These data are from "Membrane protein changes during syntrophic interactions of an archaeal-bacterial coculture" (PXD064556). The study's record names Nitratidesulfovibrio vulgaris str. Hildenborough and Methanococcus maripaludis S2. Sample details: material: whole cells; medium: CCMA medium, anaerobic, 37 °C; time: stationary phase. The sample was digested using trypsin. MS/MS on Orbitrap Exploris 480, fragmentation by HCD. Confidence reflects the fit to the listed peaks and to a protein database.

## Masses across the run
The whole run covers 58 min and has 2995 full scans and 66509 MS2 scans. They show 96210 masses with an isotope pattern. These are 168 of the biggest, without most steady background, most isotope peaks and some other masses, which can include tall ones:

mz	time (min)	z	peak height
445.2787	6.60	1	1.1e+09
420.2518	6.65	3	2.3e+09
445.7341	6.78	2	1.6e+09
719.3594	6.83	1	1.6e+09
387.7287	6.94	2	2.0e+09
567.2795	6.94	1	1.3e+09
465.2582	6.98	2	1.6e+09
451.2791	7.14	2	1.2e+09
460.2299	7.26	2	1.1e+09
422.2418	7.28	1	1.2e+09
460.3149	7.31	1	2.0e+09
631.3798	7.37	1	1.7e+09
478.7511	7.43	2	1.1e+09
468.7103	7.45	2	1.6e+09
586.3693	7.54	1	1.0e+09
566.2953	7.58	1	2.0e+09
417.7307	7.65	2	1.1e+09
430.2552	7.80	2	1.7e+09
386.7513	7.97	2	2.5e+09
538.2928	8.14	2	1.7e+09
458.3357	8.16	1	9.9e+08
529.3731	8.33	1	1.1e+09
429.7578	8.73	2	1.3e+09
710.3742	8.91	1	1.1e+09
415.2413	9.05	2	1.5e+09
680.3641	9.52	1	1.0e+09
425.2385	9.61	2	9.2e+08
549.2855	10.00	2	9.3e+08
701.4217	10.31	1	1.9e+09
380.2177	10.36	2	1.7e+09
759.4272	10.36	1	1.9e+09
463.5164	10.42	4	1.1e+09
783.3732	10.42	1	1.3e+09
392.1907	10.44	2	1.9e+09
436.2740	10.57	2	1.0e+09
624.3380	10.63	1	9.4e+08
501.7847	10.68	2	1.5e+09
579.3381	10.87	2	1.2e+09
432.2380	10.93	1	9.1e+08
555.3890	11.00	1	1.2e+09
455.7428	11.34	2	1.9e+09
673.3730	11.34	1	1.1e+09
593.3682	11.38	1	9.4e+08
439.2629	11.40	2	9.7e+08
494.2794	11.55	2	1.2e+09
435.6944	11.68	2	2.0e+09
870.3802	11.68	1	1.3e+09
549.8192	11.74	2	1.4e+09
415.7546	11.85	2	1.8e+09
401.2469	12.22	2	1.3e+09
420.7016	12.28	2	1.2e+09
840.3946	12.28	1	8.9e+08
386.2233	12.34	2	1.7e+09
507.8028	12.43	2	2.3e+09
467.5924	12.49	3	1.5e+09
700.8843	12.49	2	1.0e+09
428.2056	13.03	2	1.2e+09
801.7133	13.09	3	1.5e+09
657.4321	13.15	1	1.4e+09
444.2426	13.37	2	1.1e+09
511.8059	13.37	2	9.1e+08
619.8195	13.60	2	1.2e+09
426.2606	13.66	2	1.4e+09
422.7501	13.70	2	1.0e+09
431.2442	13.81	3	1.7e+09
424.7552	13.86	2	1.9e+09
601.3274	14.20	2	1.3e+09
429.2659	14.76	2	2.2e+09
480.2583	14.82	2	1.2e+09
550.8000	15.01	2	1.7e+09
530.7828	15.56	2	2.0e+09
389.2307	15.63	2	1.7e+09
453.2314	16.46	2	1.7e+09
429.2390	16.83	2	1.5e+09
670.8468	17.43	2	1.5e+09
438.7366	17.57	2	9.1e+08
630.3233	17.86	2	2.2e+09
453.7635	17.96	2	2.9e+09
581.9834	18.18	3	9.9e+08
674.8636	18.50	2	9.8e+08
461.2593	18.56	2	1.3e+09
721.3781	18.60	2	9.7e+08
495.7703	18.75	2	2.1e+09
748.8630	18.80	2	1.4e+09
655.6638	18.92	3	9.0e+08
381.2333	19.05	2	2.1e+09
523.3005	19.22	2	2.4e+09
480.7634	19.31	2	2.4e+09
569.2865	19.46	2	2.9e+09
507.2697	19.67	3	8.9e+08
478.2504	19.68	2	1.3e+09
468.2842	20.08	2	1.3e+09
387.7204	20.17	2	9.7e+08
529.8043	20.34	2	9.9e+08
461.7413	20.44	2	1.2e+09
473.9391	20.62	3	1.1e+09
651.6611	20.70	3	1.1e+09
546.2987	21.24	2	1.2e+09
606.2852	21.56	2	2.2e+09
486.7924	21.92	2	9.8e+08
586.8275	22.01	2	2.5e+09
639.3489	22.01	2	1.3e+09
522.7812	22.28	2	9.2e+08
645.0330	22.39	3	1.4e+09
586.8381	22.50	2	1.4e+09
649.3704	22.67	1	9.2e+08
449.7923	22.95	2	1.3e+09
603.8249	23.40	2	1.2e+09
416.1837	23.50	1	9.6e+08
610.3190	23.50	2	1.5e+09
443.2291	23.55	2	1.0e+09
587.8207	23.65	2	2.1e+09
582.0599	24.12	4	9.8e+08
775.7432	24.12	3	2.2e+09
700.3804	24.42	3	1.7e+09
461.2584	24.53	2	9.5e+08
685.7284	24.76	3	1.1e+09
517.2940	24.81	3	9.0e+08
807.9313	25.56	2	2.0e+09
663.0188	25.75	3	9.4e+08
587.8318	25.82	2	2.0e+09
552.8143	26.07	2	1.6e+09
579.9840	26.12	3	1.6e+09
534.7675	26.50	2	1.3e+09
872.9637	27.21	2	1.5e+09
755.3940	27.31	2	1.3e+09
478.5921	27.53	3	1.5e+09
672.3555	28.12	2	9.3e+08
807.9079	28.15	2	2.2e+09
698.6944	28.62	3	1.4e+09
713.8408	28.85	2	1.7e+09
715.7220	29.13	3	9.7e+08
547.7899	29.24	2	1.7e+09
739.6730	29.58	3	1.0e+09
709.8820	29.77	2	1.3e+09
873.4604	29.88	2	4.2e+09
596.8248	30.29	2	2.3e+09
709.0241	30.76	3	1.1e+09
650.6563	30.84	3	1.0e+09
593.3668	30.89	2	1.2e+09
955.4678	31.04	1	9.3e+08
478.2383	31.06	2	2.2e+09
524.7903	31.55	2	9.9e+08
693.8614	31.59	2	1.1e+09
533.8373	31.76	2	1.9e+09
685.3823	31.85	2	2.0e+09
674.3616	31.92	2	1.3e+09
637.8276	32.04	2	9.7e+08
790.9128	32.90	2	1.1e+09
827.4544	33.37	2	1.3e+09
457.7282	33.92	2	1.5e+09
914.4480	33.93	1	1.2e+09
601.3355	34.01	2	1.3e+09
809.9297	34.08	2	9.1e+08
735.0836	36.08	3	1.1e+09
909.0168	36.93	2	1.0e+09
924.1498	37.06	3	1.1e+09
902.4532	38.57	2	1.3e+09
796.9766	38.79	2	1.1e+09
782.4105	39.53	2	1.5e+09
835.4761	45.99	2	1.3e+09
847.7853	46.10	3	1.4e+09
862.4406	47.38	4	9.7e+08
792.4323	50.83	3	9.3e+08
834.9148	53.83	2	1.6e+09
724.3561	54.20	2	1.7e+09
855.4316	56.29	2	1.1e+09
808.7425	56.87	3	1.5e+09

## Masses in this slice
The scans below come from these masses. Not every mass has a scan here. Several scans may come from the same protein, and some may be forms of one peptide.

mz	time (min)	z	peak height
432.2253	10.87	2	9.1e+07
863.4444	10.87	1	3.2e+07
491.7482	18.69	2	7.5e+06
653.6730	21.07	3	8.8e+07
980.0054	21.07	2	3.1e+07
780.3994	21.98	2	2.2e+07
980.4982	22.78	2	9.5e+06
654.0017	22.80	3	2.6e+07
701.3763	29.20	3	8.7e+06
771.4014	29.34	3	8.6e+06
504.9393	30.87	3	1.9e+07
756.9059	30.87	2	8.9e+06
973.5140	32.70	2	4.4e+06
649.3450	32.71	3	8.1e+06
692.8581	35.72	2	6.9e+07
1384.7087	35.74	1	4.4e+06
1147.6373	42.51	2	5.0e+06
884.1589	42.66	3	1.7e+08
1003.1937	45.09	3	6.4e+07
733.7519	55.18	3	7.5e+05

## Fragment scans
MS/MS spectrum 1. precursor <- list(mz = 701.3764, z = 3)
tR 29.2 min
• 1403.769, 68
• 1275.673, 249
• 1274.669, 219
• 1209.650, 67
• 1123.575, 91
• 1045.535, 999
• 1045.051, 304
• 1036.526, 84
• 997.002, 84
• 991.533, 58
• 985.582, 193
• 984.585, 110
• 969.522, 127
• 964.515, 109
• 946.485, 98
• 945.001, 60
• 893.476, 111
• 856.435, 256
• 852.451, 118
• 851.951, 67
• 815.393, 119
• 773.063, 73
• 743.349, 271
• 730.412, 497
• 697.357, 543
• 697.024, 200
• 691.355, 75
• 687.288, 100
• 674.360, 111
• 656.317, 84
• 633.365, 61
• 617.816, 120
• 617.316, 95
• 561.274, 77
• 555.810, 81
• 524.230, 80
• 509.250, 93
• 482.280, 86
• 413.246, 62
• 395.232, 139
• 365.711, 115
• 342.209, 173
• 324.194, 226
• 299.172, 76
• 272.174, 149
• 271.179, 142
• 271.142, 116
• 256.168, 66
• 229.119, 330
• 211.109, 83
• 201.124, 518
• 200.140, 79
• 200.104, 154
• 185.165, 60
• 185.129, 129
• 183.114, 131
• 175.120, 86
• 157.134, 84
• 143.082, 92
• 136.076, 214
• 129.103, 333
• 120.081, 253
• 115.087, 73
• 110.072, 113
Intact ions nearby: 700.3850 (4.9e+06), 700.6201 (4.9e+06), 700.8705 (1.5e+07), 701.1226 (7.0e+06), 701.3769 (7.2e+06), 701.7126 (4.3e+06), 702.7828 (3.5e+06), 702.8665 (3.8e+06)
Assignments: 633.365 = y7, 730.412 = y8, 365.711 = y8^2, 893.476 = y9, 964.515 = y10, 991.533 = b8, 1209.650 = b10, 129.103 = y1-H2O, 120.081 = imm. F, 136.076 = imm. Y
Best candidate: RLKPEYGFFAYPSAASLGK
Confidence: 90%
Competing matches: none in contention
Protein: beta-N-acetylhexosaminidase (DVU_2239, Q729V8, Nitratidesulfovibrio vulgaris)
Probably mixed in: EVLAAAGVPTGMHYKPAHLLSFYGGGR [z=4] - 175.120 = y1, 229.119 = b2, 509.250 = y5, 656.317 = y6, 743.349 = y7, 856.435 = y8, 969.522 = y9, 1274.669 = y12

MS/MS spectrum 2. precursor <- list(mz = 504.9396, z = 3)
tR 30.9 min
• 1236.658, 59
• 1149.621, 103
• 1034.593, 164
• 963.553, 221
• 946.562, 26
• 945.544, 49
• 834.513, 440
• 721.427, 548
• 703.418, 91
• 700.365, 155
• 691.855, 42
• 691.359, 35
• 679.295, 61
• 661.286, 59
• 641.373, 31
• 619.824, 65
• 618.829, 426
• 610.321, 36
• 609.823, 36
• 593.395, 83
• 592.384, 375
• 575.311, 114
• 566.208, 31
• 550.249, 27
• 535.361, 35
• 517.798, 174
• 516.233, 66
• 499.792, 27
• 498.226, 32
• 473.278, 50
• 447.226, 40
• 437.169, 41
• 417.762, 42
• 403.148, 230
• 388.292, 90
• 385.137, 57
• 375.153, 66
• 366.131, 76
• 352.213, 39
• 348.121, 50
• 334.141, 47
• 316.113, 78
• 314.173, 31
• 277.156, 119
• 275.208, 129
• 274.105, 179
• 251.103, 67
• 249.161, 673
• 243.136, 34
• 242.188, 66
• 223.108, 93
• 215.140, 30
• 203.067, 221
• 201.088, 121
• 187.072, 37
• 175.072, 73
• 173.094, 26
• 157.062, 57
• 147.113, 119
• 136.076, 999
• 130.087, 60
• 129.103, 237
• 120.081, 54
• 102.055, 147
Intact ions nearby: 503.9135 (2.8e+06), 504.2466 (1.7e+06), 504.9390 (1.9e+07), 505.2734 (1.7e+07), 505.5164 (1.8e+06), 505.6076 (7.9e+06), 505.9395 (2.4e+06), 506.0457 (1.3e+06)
Assignments: 147.113 = y1, 275.208 = y2, 388.292 = y3, 535.361 = y4, 592.384 = y5, 721.427 = y6, 834.513 = y7, 417.762 = y7^2, 963.553 = y8, 1034.593 = y9, 517.798 = y9^2, 1149.621 = y10, 575.311 = y10^2, 1236.658 = y11, 618.829 = y11^2, 700.365 = y12^2, 277.156 = b2, 550.249 = b5, 679.295 = b6, 129.103 = y1-H2O, 130.087 = y1-NH3, 703.418 = y6-H2O, 352.213 = y6-H2O^2, 945.544 = y8-H2O, 473.278 = y8-H2O^2, 609.823 = y11-H2O^2, 610.321 = y11-NH3^2, 691.359 = y12-H2O^2, 691.855 = y12-NH3^2, 661.286 = b6-H2O, 249.161 = a2, 173.094 = internal AE-CO, 175.072 = internal SD-CO, 187.072 = internal DA, 201.088 = internal AE, 203.067 = internal SD, 215.140 = internal EI-CO, 223.108 = internal YS-CO, 242.188 = internal LK, 243.136 = internal EI, 251.103 = internal YS, 274.105 = internal SDA, 314.173 = internal AEI, 316.113 = internal DAE, 334.141 = internal EGF, 348.121 = internal YSD-H2O, 366.131 = internal YSD, 403.148 = internal SDAE, 437.169 = internal YSDA, 447.226 = internal IEGF, 102.055 = imm. E, 120.081 = imm. F, 136.076 = imm. Y
Best candidate: LYSDAEIEGFLKK
Confidence: 99%
Competing matches: none in contention
Protein: Proteasome subunit beta (psmB, Q6LZD4, Methanococcus maripaludis)

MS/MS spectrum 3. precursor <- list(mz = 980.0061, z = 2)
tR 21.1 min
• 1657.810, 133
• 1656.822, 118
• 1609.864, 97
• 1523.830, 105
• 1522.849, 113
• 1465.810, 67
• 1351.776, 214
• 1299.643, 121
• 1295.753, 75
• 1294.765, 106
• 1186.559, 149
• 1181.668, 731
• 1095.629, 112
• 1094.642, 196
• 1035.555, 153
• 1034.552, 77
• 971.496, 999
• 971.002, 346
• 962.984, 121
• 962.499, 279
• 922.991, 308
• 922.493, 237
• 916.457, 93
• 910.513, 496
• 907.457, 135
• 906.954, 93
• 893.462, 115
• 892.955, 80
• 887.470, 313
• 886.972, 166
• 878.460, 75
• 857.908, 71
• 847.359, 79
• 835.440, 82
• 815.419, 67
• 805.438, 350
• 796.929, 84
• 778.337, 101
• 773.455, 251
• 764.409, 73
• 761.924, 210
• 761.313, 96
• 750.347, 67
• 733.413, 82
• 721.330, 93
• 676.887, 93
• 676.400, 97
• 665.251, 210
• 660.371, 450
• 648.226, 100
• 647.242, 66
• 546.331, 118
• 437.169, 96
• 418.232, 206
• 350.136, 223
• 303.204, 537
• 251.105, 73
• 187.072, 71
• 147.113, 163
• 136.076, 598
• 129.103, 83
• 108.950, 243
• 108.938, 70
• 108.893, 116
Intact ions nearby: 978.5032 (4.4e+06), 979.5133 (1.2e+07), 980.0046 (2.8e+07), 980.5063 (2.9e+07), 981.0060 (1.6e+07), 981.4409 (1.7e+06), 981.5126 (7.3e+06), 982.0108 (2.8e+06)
Assignments: 147.113 = y1, 303.204 = y3, 418.232 = y4, 546.331 = y5, 660.371 = y6, 773.455 = y7, 910.513 = y8, 1094.642 = y10, 1181.668 = y11, 1294.765 = y12, 1351.776 = y13, 676.400 = y13^2, 1465.810 = y14, 733.413 = y14^2, 1522.849 = y15, 761.924 = y15^2, 1609.864 = y16, 805.438 = y16^2, 886.972 = y17^2, 922.493 = y18^2, 187.072 = b2, 350.136 = b3, 437.169 = b4, 665.251 = b7, 778.337 = b8, 1186.559 = b12, 1299.643 = b13, 1656.822 = b16, 906.954 = b18^2, 129.103 = y1-H2O, 796.929 = y16-NH3^2, 878.460 = y17-NH3^2, 647.242 = b7-H2O, 648.226 = b7-NH3, 761.313 = b8-NH3, 847.359 = b9-H2O, 750.347 = a8, 971.002 = parent-H2O^2, 971.496 = parent-NH3^2, 251.105 = internal YS, 136.076 = imm. Y, 887.470 = y17^2+i, 907.457 = b18^2+i, 922.991 = y18^2+i
Best candidate: DAYSGNGISLAHINKDGVK
Confidence: 99%
Competing matches: none in contention
Protein: Proteasome subunit beta (psmB, Q6LZD4, Methanococcus maripaludis)

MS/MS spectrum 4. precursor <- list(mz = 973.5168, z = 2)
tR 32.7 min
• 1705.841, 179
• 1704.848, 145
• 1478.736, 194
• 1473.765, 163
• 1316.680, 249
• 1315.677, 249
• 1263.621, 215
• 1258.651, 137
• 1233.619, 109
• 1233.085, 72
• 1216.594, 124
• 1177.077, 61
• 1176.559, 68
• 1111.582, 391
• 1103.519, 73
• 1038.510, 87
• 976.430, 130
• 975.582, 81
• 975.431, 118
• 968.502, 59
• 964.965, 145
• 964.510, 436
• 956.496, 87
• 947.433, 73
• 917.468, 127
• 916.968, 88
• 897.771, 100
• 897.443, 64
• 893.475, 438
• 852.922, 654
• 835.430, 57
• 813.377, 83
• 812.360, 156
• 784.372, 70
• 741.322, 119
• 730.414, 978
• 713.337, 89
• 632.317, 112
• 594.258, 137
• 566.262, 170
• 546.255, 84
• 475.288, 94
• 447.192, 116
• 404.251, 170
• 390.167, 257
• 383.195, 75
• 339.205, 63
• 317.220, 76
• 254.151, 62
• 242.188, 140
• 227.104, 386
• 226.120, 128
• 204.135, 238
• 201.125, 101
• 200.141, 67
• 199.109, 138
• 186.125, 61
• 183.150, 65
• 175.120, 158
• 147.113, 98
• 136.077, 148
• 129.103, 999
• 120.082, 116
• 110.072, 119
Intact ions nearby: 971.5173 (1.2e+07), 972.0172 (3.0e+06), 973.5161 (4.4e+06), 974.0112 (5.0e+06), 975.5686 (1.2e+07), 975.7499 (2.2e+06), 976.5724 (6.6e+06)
Against scan 1, this peptide measures about 156.09 Da lighter. Recurring here: that scan's y8, y9 and y10. Moved by the same mass: scan 1's b8 to 835.430 (b7 here).
Assignments: 147.113 = y1, 204.135 = y2, 317.220 = y3, 404.251 = y4, 475.288 = y5, 730.414 = y8, 893.475 = y9, 964.510 = y10, 1111.582 = y11, 1258.651 = y12, 1315.677 = y13, 1478.736 = y14, 1704.848 = y16, 852.922 = y16^2, 916.968 = y17^2, 242.188 = b2, 835.430 = b7, 1216.594 = b10, 129.103 = y1-H2O, 186.125 = y2-H2O, 199.109 = internal PE-CO, 201.125 = internal SL, 227.104 = internal PE, 390.167 = internal PEY, 447.192 = internal PEYG, 594.258 = internal PEYGF, 741.322 = internal PEYGFF, 120.082 = imm. F, 136.077 = imm. Y, 917.468 = y17^2+i, 1316.680 = y13+i, 1705.841 = y16+i
Best candidate: LKPEYGFFAYPSAASLGK
Confidence: 99%
Competing matches: none in contention
Protein: beta-N-acetylhexosaminidase (DVU_2239, Q729V8, Nitratidesulfovibrio vulgaris)

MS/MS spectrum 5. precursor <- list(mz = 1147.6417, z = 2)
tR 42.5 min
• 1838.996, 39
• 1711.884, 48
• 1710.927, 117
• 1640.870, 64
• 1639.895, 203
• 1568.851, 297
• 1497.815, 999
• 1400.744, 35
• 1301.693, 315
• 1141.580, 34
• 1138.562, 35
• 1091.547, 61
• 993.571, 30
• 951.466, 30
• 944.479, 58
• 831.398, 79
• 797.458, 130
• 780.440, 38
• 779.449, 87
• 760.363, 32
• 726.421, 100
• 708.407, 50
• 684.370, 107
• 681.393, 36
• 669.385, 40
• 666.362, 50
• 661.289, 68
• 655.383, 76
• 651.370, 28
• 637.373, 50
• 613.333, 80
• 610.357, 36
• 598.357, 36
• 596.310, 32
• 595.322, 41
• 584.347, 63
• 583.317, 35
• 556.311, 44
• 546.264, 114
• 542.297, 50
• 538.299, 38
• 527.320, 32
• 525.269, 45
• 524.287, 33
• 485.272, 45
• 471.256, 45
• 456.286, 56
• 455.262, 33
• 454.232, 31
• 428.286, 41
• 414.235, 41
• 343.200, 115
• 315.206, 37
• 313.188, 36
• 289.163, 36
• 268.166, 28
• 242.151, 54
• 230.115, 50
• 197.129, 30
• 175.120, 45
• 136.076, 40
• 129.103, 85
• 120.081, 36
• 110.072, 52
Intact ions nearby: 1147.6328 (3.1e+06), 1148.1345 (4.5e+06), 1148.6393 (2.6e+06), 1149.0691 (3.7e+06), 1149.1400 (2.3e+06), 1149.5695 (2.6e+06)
Assignments: 175.120 = y1, 289.163 = y3, 546.264 = y5, 661.289 = y6, 760.363 = y7, 831.398 = y8, 944.479 = y9, 1091.547 = y10, 1301.693 = y12, 1400.744 = y13, 1497.815 = y14, 1568.851 = y15, 1639.895 = y16, 1710.927 = y17, 1838.996 = y18, 343.200 = b4, 456.286 = b5, 584.347 = b6, 655.383 = b7, 726.421 = b8, 797.458 = b9, 993.571 = b11, 197.129 = b2-H2O, 637.373 = b7-H2O, 708.407 = b8-H2O, 779.449 = b9-H2O, 780.440 = b9-NH3, 315.206 = a4, 428.286 = a5, 230.115 = internal TGA, 242.151 = internal LQ, 268.166 = internal APV, 313.188 = internal ALQ, 120.081 = imm. F
Best candidate: LTGALQAAAPVPLFIAVDQEGGR
Confidence: 99%
Competing matches: none in contention
Protein: beta-N-acetylhexosaminidase (DVU_2239, Q729V8, Nitratidesulfovibrio vulgaris)

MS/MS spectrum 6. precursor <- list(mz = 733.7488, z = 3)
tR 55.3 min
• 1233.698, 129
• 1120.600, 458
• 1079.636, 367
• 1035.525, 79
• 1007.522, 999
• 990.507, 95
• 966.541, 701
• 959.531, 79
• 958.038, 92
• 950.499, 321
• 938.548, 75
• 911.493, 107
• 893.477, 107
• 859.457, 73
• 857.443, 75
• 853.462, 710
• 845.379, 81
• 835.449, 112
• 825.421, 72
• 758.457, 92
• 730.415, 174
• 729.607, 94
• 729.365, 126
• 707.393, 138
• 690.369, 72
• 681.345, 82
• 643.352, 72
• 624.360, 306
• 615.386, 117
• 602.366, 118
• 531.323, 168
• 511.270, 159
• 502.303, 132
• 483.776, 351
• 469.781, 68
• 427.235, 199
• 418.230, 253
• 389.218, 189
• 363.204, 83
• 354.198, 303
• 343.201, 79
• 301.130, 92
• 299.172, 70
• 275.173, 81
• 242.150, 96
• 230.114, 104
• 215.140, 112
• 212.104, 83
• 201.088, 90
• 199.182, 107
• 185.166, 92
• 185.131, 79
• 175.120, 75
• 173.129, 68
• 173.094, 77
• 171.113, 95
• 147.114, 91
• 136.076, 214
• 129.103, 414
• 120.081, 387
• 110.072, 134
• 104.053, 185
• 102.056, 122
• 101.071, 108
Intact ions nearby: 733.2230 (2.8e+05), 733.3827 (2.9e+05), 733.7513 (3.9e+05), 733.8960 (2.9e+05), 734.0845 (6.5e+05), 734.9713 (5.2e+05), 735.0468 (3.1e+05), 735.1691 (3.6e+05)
Assignments: 147.114 = y1, 275.173 = y3, 389.218 = y4, 502.303 = y5, 615.386 = y6, 730.415 = y7, 893.477 = y8, 950.499 = y9, 1007.522 = y10, 1120.600 = y11, 1233.698 = y12, 301.130 = b2, 511.270 = b4, 624.360 = b5, 363.204 = b6^2, 853.462 = b7, 427.235 = b7^2, 966.541 = b8, 483.776 = b8^2, 1079.636 = b9, 129.103 = y1-H2O, 990.507 = y10-NH3, 707.393 = b6-H2O, 354.198 = b6-H2O^2, 835.449 = b7-H2O, 418.230 = b7-H2O^2, 938.548 = a8, 171.113 = internal LG, 212.104 = internal TQ-H2O, 215.140 = internal LT, 230.114 = internal TQ, 242.150 = internal QL, 343.201 = internal LTQ, 101.071 = imm. Q, 110.072 = imm. H, 136.076 = imm. Y
Best candidate: HYPLLTQLILGGYDLINGAK
Confidence: 99%
Competing matches: none in contention
Protein: Proteasome subunit beta (psmB, Q6LZD4, Methanococcus maripaludis)

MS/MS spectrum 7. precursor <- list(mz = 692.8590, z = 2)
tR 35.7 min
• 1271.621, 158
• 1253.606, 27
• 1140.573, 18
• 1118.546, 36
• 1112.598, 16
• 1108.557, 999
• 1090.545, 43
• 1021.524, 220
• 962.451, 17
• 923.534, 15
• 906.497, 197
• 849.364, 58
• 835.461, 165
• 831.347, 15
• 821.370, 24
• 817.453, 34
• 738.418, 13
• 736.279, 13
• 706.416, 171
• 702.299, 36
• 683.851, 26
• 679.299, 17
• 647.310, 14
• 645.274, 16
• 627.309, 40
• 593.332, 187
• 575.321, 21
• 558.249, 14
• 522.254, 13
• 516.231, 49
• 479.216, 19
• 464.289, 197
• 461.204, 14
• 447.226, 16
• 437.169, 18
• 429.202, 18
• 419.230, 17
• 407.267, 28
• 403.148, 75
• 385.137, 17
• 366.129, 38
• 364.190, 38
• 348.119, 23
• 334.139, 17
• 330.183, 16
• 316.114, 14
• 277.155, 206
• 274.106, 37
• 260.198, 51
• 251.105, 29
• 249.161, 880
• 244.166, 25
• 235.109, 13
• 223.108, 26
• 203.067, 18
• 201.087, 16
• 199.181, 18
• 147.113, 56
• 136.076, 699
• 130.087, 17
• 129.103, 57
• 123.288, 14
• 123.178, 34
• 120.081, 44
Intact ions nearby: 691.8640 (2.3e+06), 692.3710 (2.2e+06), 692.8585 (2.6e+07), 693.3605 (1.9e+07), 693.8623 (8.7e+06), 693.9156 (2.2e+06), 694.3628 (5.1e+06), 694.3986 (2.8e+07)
Relative to scan 2, the neutral mass is about 128.09 Da lighter. Recurring here: scan 2's b2, b6 and y1. Shifted by that mass: that scan's y3 to 260.198 (y2 here), y4 to 407.267 (y3 here), y5 to 464.289 (y4 here), y6 to 593.332 (y5 here), y7 to 706.416 (y6 here).
Assignments: 147.113 = y1, 260.198 = y2, 407.267 = y3, 464.289 = y4, 593.332 = y5, 706.416 = y6, 835.461 = y7, 906.497 = y8, 1021.524 = y9, 1108.557 = y10, 1271.621 = y11, 277.155 = b2, 364.190 = b3, 479.216 = b4, 679.299 = b6, 129.103 = y1-H2O, 130.087 = y1-NH3, 575.321 = y5-H2O, 817.453 = y7-H2O, 1090.545 = y10-H2O, 1253.606 = y11-H2O, 627.309 = y11-H2O^2, 461.204 = b4-H2O, 249.161 = a2, 683.851 = parent-H2O^2, 201.087 = internal AE, 203.067 = internal SD, 223.108 = internal YS-CO, 251.105 = internal YS, 274.106 = internal SDA, 316.114 = internal DAE, 334.139 = internal EGF, 348.119 = internal YSD-H2O, 366.129 = internal YSD, 403.148 = internal SDAE, 429.202 = internal DAEI, 437.169 = internal YSDA, 447.226 = internal IEGF, 120.081 = imm. F, 136.076 = imm. Y
Best candidate: LYSDAEIEGFLK
Confidence: 99%
Competing matches: none in contention
Protein: Proteasome subunit beta (psmB, Q6LZD4, Methanococcus maripaludis)

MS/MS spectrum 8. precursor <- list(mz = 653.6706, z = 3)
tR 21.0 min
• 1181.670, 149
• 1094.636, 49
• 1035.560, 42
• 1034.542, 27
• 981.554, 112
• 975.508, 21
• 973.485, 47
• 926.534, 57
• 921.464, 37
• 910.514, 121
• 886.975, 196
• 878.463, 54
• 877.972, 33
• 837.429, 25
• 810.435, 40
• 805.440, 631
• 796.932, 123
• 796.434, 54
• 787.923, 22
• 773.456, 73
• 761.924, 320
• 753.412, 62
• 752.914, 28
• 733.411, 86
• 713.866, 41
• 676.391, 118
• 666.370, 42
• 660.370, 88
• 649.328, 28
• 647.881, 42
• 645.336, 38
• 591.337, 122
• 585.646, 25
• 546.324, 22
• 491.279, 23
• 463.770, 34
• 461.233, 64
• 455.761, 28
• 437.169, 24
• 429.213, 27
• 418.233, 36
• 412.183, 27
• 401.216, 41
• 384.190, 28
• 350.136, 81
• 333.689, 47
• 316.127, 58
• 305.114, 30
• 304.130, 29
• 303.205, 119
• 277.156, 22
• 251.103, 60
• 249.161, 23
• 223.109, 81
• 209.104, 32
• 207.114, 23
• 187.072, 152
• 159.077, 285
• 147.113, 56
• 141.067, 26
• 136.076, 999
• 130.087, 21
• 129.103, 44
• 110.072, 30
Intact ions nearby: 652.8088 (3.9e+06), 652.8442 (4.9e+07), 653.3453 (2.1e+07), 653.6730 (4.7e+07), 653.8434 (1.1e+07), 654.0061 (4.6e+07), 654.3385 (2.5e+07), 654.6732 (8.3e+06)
The same neutral mass as scan 3, at another charge and at about the same time. The peaks in common include that scan's y8, y10, y11, y13^2, y14^2, y15^2, y16^2 and y17^2.
Assignments: 147.113 = y1, 303.205 = y3, 418.233 = y4, 546.324 = y5, 660.370 = y6, 773.456 = y7, 910.514 = y8, 455.761 = y8^2, 981.554 = y9, 491.279 = y9^2, 1094.636 = y10, 1181.670 = y11, 591.337 = y11^2, 647.881 = y12^2, 676.391 = y13^2, 733.411 = y14^2, 761.924 = y15^2, 805.440 = y16^2, 886.975 = y17^2, 187.072 = b2, 350.136 = b3, 437.169 = b4, 129.103 = y1-H2O, 130.087 = y1-NH3, 752.914 = y15-H2O^2, 753.412 = y15-NH3^2, 796.434 = y16-H2O^2, 796.932 = y16-NH3^2, 877.972 = y17-H2O^2, 878.463 = y17-NH3^2, 159.077 = a2, 209.104 = internal AH, 223.109 = internal YS-CO, 251.103 = internal YS, 316.127 = internal SGNG, 110.072 = imm. H, 136.076 = imm. Y
Best candidate: DAYSGNGISLAHINKDGVK
Confidence: 99%
Competing matches: none in contention
Protein: Proteasome subunit beta (psmB, Q6LZD4, Methanococcus maripaludis)

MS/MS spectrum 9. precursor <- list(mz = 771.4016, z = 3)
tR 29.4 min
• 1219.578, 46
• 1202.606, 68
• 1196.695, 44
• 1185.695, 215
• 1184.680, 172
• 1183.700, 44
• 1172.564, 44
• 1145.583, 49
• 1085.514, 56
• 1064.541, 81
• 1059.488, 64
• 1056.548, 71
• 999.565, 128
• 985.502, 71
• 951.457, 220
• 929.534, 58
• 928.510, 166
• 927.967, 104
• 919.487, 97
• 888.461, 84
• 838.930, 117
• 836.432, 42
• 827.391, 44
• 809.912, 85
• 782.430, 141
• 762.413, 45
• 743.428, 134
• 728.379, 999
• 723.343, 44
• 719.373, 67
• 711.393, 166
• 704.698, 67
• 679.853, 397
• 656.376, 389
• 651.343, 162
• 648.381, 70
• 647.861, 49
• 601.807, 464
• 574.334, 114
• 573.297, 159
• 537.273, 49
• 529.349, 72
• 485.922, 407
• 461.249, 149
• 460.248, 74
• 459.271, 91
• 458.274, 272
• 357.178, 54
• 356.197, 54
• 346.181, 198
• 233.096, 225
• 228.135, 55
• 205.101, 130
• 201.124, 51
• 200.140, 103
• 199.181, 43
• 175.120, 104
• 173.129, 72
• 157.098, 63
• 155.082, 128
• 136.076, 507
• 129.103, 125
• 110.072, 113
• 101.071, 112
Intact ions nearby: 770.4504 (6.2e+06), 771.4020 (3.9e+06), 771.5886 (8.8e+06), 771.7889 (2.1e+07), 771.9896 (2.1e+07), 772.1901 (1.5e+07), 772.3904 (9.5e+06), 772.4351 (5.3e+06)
Assignments: 175.120 = y1, 458.274 = y4, 573.297 = y5, 838.930 = y15^2, 888.461 = y16^2, 985.502 = y18^2, 1056.548 = y20^2, 704.698 = y20^3, 201.124 = b2, 927.967 = b18^2, 173.129 = a2, 110.072 = imm. H
Best candidate: SIAAGHVGGVILFDRDMDPSVR
Confidence: 90%
Competing matches: none in contention
Protein: beta-N-acetylhexosaminidase (DVU_2239, Q729V8, Nitratidesulfovibrio vulgaris)
Probably mixed in: TMLLQDGDGQILPSHSVSAGLDYPGVGPEHAHLGATGR [z=5] - 233.096 = b2, 346.181 = b3, 461.249 = y5, 574.334 = y6, 711.393 = y7, 782.430 = y8, 919.487 = y9, 1059.488 = b10, 1145.583 = y11, 1172.564 = b11, 1202.606 = y12

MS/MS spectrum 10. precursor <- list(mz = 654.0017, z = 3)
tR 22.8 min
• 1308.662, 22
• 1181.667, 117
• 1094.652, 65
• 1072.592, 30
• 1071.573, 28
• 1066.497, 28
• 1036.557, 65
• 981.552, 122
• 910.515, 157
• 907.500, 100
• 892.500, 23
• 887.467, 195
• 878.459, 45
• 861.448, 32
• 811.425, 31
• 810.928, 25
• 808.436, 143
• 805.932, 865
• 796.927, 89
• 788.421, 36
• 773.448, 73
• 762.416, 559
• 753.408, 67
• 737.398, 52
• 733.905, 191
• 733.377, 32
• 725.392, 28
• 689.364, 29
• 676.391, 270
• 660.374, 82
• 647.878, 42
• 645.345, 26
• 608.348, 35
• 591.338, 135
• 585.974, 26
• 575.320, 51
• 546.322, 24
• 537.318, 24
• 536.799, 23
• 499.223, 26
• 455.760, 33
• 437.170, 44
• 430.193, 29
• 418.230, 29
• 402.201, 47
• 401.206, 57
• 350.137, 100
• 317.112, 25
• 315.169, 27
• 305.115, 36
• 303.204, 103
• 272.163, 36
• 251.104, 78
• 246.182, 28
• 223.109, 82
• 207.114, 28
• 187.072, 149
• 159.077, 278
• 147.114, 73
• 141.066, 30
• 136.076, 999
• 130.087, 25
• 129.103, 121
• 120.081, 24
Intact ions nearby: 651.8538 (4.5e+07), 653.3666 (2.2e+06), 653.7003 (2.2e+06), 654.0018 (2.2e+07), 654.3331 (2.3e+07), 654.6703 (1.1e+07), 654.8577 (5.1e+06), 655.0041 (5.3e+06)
Relative to scan 3, the neutral mass is about 0.99 Da heavier. Recurring here: scan 3's y3, y4, y5, y6, y7, y8, y11 and y13^2. Moved by the same mass, divided by the ion's charge: that scan's y14^2 to 733.905, y15^2 to 762.416, y16^2 to 805.932, y17^2 to 887.467.
Assignments: 147.114 = y1, 246.182 = y2, 303.204 = y3, 418.230 = y4, 546.322 = y5, 660.374 = y6, 773.448 = y7, 910.515 = y8, 455.760 = y8^2, 981.552 = y9, 1181.667 = y11, 591.338 = y11^2, 647.878 = y12^2, 676.391 = y13^2, 733.905 = y14^2, 762.416 = y15^2, 805.932 = y16^2, 887.467 = y17^2, 187.072 = b2, 350.137 = b3, 437.170 = b4, 129.103 = y1-H2O, 130.087 = y1-NH3, 401.206 = y4-NH3, 892.500 = y8-H2O, 725.392 = y14-NH3^2, 753.408 = y15-H2O^2, 796.927 = y16-H2O^2, 878.459 = y17-H2O^2, 159.077 = a2, 223.109 = internal YS-CO, 251.104 = internal YS, 272.163 = internal SLA, 317.112 = internal SGN[+0.9840]G, 136.076 = imm. Y
Best candidate: DAYSGN[+0.9840]GISLAHINKDGVK
Confidence: 99%
Competing matches: none in contention
Protein: Proteasome subunit beta (psmB, Q6LZD4, Methanococcus maripaludis)

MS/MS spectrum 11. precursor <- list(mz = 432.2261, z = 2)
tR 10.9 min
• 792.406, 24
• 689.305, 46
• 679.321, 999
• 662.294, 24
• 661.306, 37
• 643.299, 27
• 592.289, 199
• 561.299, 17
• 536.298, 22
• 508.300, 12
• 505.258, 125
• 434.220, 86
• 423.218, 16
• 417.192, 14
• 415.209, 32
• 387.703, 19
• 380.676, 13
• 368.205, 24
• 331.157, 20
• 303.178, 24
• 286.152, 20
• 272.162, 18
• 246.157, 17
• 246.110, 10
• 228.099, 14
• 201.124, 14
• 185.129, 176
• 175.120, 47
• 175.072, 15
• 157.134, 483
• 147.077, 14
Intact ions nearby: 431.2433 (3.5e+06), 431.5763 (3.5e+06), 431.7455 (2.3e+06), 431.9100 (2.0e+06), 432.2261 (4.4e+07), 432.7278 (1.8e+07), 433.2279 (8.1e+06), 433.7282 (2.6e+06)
Assignments: 175.120 = y1, 303.178 = y2, 434.220 = y3, 505.258 = y4, 592.289 = y5, 679.321 = y6, 792.406 = y7, 185.129 = b2, 272.162 = b3, 286.152 = y2-NH3, 417.192 = y3-NH3, 661.306 = y6-H2O, 662.294 = y6-NH3, 331.157 = y6-H2O^2, 387.703 = y7-H2O^2, 157.134 = a2, 423.218 = parent-H2O^2, 147.077 = internal SS-CO, 175.072 = internal SS, 201.124 = internal LS, 228.099 = internal SSA-H2O, 246.110 = internal SSA
Best candidate: ALSSAMQR
Confidence: 99%
Competing matches: none in contention
Protein: Proteasome subunit beta (psmB, Q6LZD4, Methanococcus maripaludis)

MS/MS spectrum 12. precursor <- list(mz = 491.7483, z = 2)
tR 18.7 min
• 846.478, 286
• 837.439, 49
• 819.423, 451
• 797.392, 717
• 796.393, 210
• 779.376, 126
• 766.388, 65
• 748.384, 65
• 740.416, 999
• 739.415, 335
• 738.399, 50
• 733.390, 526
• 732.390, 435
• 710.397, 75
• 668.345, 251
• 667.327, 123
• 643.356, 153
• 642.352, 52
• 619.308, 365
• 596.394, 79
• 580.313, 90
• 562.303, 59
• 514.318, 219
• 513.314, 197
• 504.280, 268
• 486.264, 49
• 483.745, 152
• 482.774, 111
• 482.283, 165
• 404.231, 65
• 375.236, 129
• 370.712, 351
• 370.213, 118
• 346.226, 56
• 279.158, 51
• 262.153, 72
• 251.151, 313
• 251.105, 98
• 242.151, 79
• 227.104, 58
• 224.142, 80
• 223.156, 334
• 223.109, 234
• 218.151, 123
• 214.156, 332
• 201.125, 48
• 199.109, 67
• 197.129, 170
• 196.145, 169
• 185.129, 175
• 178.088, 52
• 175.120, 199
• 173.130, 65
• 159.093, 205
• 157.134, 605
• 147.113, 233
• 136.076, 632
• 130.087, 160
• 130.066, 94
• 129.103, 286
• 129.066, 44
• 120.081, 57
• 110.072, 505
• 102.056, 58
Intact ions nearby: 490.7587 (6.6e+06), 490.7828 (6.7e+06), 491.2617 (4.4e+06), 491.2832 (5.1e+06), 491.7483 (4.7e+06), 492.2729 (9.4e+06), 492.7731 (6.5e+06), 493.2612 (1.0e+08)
Assignments: 175.120 = y1, 375.236 = y3, 504.280 = y4, 619.308 = y5, 732.390 = y6, 819.423 = y7, 251.105 = b2, 486.264 = y4-H2O, 223.109 = a2, 102.056 = imm. E, 136.076 = imm. Y
Best candidate: YSLDETVR
Confidence: 99%
Competing matches: none in contention
Protein: beta-N-acetylhexosaminidase (DVU_2239, Q729V8, Nitratidesulfovibrio vulgaris)
Probably mixed in: HLLESWAK [z=2] - 147.113 = y1, 218.151 = y2, 251.151 = b2, 404.231 = y3, 580.313 = b5, 733.390 = y6, 766.388 = b6, 846.478 = y7

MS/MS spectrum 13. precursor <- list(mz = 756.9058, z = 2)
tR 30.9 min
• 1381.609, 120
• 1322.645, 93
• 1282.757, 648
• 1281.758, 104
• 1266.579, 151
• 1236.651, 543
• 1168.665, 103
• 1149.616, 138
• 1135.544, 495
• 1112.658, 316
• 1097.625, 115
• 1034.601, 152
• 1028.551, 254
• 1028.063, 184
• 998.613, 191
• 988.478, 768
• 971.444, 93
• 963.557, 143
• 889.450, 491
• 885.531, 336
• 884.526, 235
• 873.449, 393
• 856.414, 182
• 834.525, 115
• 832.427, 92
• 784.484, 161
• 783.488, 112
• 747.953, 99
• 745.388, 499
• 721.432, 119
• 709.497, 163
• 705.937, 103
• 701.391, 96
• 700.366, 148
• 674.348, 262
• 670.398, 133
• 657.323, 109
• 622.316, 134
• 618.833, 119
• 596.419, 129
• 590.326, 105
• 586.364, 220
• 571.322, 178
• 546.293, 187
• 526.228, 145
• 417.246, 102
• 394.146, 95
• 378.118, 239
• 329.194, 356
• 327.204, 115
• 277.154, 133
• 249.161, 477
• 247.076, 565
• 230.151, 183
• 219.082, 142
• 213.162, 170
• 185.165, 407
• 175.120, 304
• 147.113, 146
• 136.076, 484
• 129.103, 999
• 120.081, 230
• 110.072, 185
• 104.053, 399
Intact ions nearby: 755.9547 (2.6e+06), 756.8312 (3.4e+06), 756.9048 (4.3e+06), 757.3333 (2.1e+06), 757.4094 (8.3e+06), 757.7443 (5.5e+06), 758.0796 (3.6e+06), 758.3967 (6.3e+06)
The same neutral mass as scan 2, at another charge and at about the same time. The peaks in common include that scan's y6, y7, y8, y9, y10, y11, y11^2 and y12^2.
Assignments: 147.113 = y1, 721.432 = y6, 834.525 = y7, 963.557 = y8, 1034.601 = y9, 1149.616 = y10, 1236.651 = y11, 618.833 = y11^2, 700.366 = y12^2, 277.154 = b2, 129.103 = y1-H2O, 249.161 = a2, 120.081 = imm. F, 136.076 = imm. Y
Best candidate: LYSDAEIEGFLKK
Confidence: 99%
Competing matches: none in contention
Protein: Proteasome subunit beta (psmB, Q6LZD4, Methanococcus maripaludis)
Probably mixed in: KAAVILISDGEANVGMDPVTAAK [z=3] - 586.364 = y6, 596.419 = b6, 701.391 = y7, 709.497 = b7, 832.427 = y8, 889.450 = y9, 1097.625 = b11, 1168.665 = b12

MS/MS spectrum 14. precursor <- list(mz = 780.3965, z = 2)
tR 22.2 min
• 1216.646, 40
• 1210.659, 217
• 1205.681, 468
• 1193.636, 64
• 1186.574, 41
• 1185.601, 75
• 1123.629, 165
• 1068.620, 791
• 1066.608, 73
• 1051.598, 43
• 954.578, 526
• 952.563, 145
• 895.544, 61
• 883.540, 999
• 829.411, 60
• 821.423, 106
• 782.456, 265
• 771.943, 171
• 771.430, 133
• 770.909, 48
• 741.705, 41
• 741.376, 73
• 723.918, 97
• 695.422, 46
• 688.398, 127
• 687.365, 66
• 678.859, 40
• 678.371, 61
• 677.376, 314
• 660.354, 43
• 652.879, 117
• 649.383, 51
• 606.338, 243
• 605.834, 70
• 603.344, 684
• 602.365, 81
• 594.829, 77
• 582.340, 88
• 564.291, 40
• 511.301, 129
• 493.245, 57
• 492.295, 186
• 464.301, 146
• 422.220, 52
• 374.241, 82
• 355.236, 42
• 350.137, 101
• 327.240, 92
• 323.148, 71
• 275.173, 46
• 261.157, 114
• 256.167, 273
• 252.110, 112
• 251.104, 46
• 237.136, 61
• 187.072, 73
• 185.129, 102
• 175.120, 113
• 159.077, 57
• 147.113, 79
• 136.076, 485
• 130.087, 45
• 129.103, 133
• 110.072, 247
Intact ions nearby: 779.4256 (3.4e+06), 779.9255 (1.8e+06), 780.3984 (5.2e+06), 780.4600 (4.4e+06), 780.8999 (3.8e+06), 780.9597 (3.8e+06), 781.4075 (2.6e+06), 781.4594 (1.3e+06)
Against scan 8, the neutral mass is about 399.21 Da lighter. The peaks in common include that scan's b2, b3 and y1. Moved by the same mass: that scan's y6 to 261.157 (y2 here), y7 to 374.241 (y3 here), y8 to 511.301 (y4 here), y9 to 582.340 (y5 here), y10 to 695.422 (y6 here).
Assignments: 147.113 = y1, 261.157 = y2, 374.241 = y3, 511.301 = y4, 582.340 = y5, 695.422 = y6, 782.456 = y7, 895.544 = y8, 952.563 = y9, 1066.608 = y10, 1123.629 = y11, 1210.659 = y12, 605.834 = y12^2, 687.365 = y13^2, 187.072 = b2, 350.137 = b3, 129.103 = y1-H2O, 130.087 = y1-NH3, 1193.636 = y12-NH3, 678.859 = y13-NH3^2, 159.077 = a2, 110.072 = imm. H, 136.076 = imm. Y
Best candidate: DAYSGNGISLAHINK
Confidence: 99%
Competing matches: none in contention
Protein: Proteasome subunit beta (psmB, Q6LZD4, Methanococcus maripaludis)
Probably mixed in: IAAVHNAPAIASGIVR [z=2] - 175.120 = y1, 185.129 = b2, 256.167 = b3, 355.236 = b4, 492.295 = b5, 602.365 = y6, 606.338 = b6, 677.376 = b7, 883.540 = y9, 954.578 = y10, 1068.620 = y11, 1205.681 = y12

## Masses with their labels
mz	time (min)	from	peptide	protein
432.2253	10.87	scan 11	ALSSAMQR	psmB
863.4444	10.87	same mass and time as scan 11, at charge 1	ALSSAMQR	psmB
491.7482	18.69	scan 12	YSLDETVR	beta-N-acetylhexosaminidase (Q729V8)
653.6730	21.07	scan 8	DAYSGNGISLAHINKDGVK	psmB
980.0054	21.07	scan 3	DAYSGNGISLAHINKDGVK	psmB
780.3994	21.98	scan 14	DAYSGNGISLAHINK	psmB
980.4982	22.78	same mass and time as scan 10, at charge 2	DAYSGN[+0.9840]GISLAHINKDGVK	psmB
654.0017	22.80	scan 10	DAYSGN[+0.9840]GISLAHINKDGVK	psmB
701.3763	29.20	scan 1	RLKPEYGFFAYPSAASLGK	beta-N-acetylhexosaminidase (Q729V8)
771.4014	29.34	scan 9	SIAAGHVGGVILFDRDMDPSVR	beta-N-acetylhexosaminidase (Q729V8)
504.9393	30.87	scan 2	LYSDAEIEGFLKK	psmB
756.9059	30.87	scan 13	LYSDAEIEGFLKK	psmB
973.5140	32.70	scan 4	LKPEYGFFAYPSAASLGK	beta-N-acetylhexosaminidase (Q729V8)
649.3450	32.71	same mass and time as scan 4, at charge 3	LKPEYGFFAYPSAASLGK	beta-N-acetylhexosaminidase (Q729V8)
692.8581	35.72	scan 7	LYSDAEIEGFLK	psmB
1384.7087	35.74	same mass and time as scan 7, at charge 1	LYSDAEIEGFLK	psmB
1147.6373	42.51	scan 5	LTGALQAAAPVPLFIAVDQEGGR	beta-N-acetylhexosaminidase (Q729V8)
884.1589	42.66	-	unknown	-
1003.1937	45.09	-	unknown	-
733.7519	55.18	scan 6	HYPLLTQLILGGYDLINGAK	psmB

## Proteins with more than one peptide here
- Scans 1, 4, 5, 9 and 12: 5 peptides of beta-N-acetylhexosaminidase (DVU_2239, Q729V8, Nitratidesulfovibrio vulgaris). These scans cover residues 82-103, 116-138, 141-159 and 329-336 of its 481 residues.
- Scans 2, 3, 6, 7, 8, 10, 11, 13 and 14: 6 peptides of Proteasome subunit beta (psmB, Q6LZD4, Methanococcus maripaludis). These scans cover residues 106-125 and 175-214 of its 219 residues.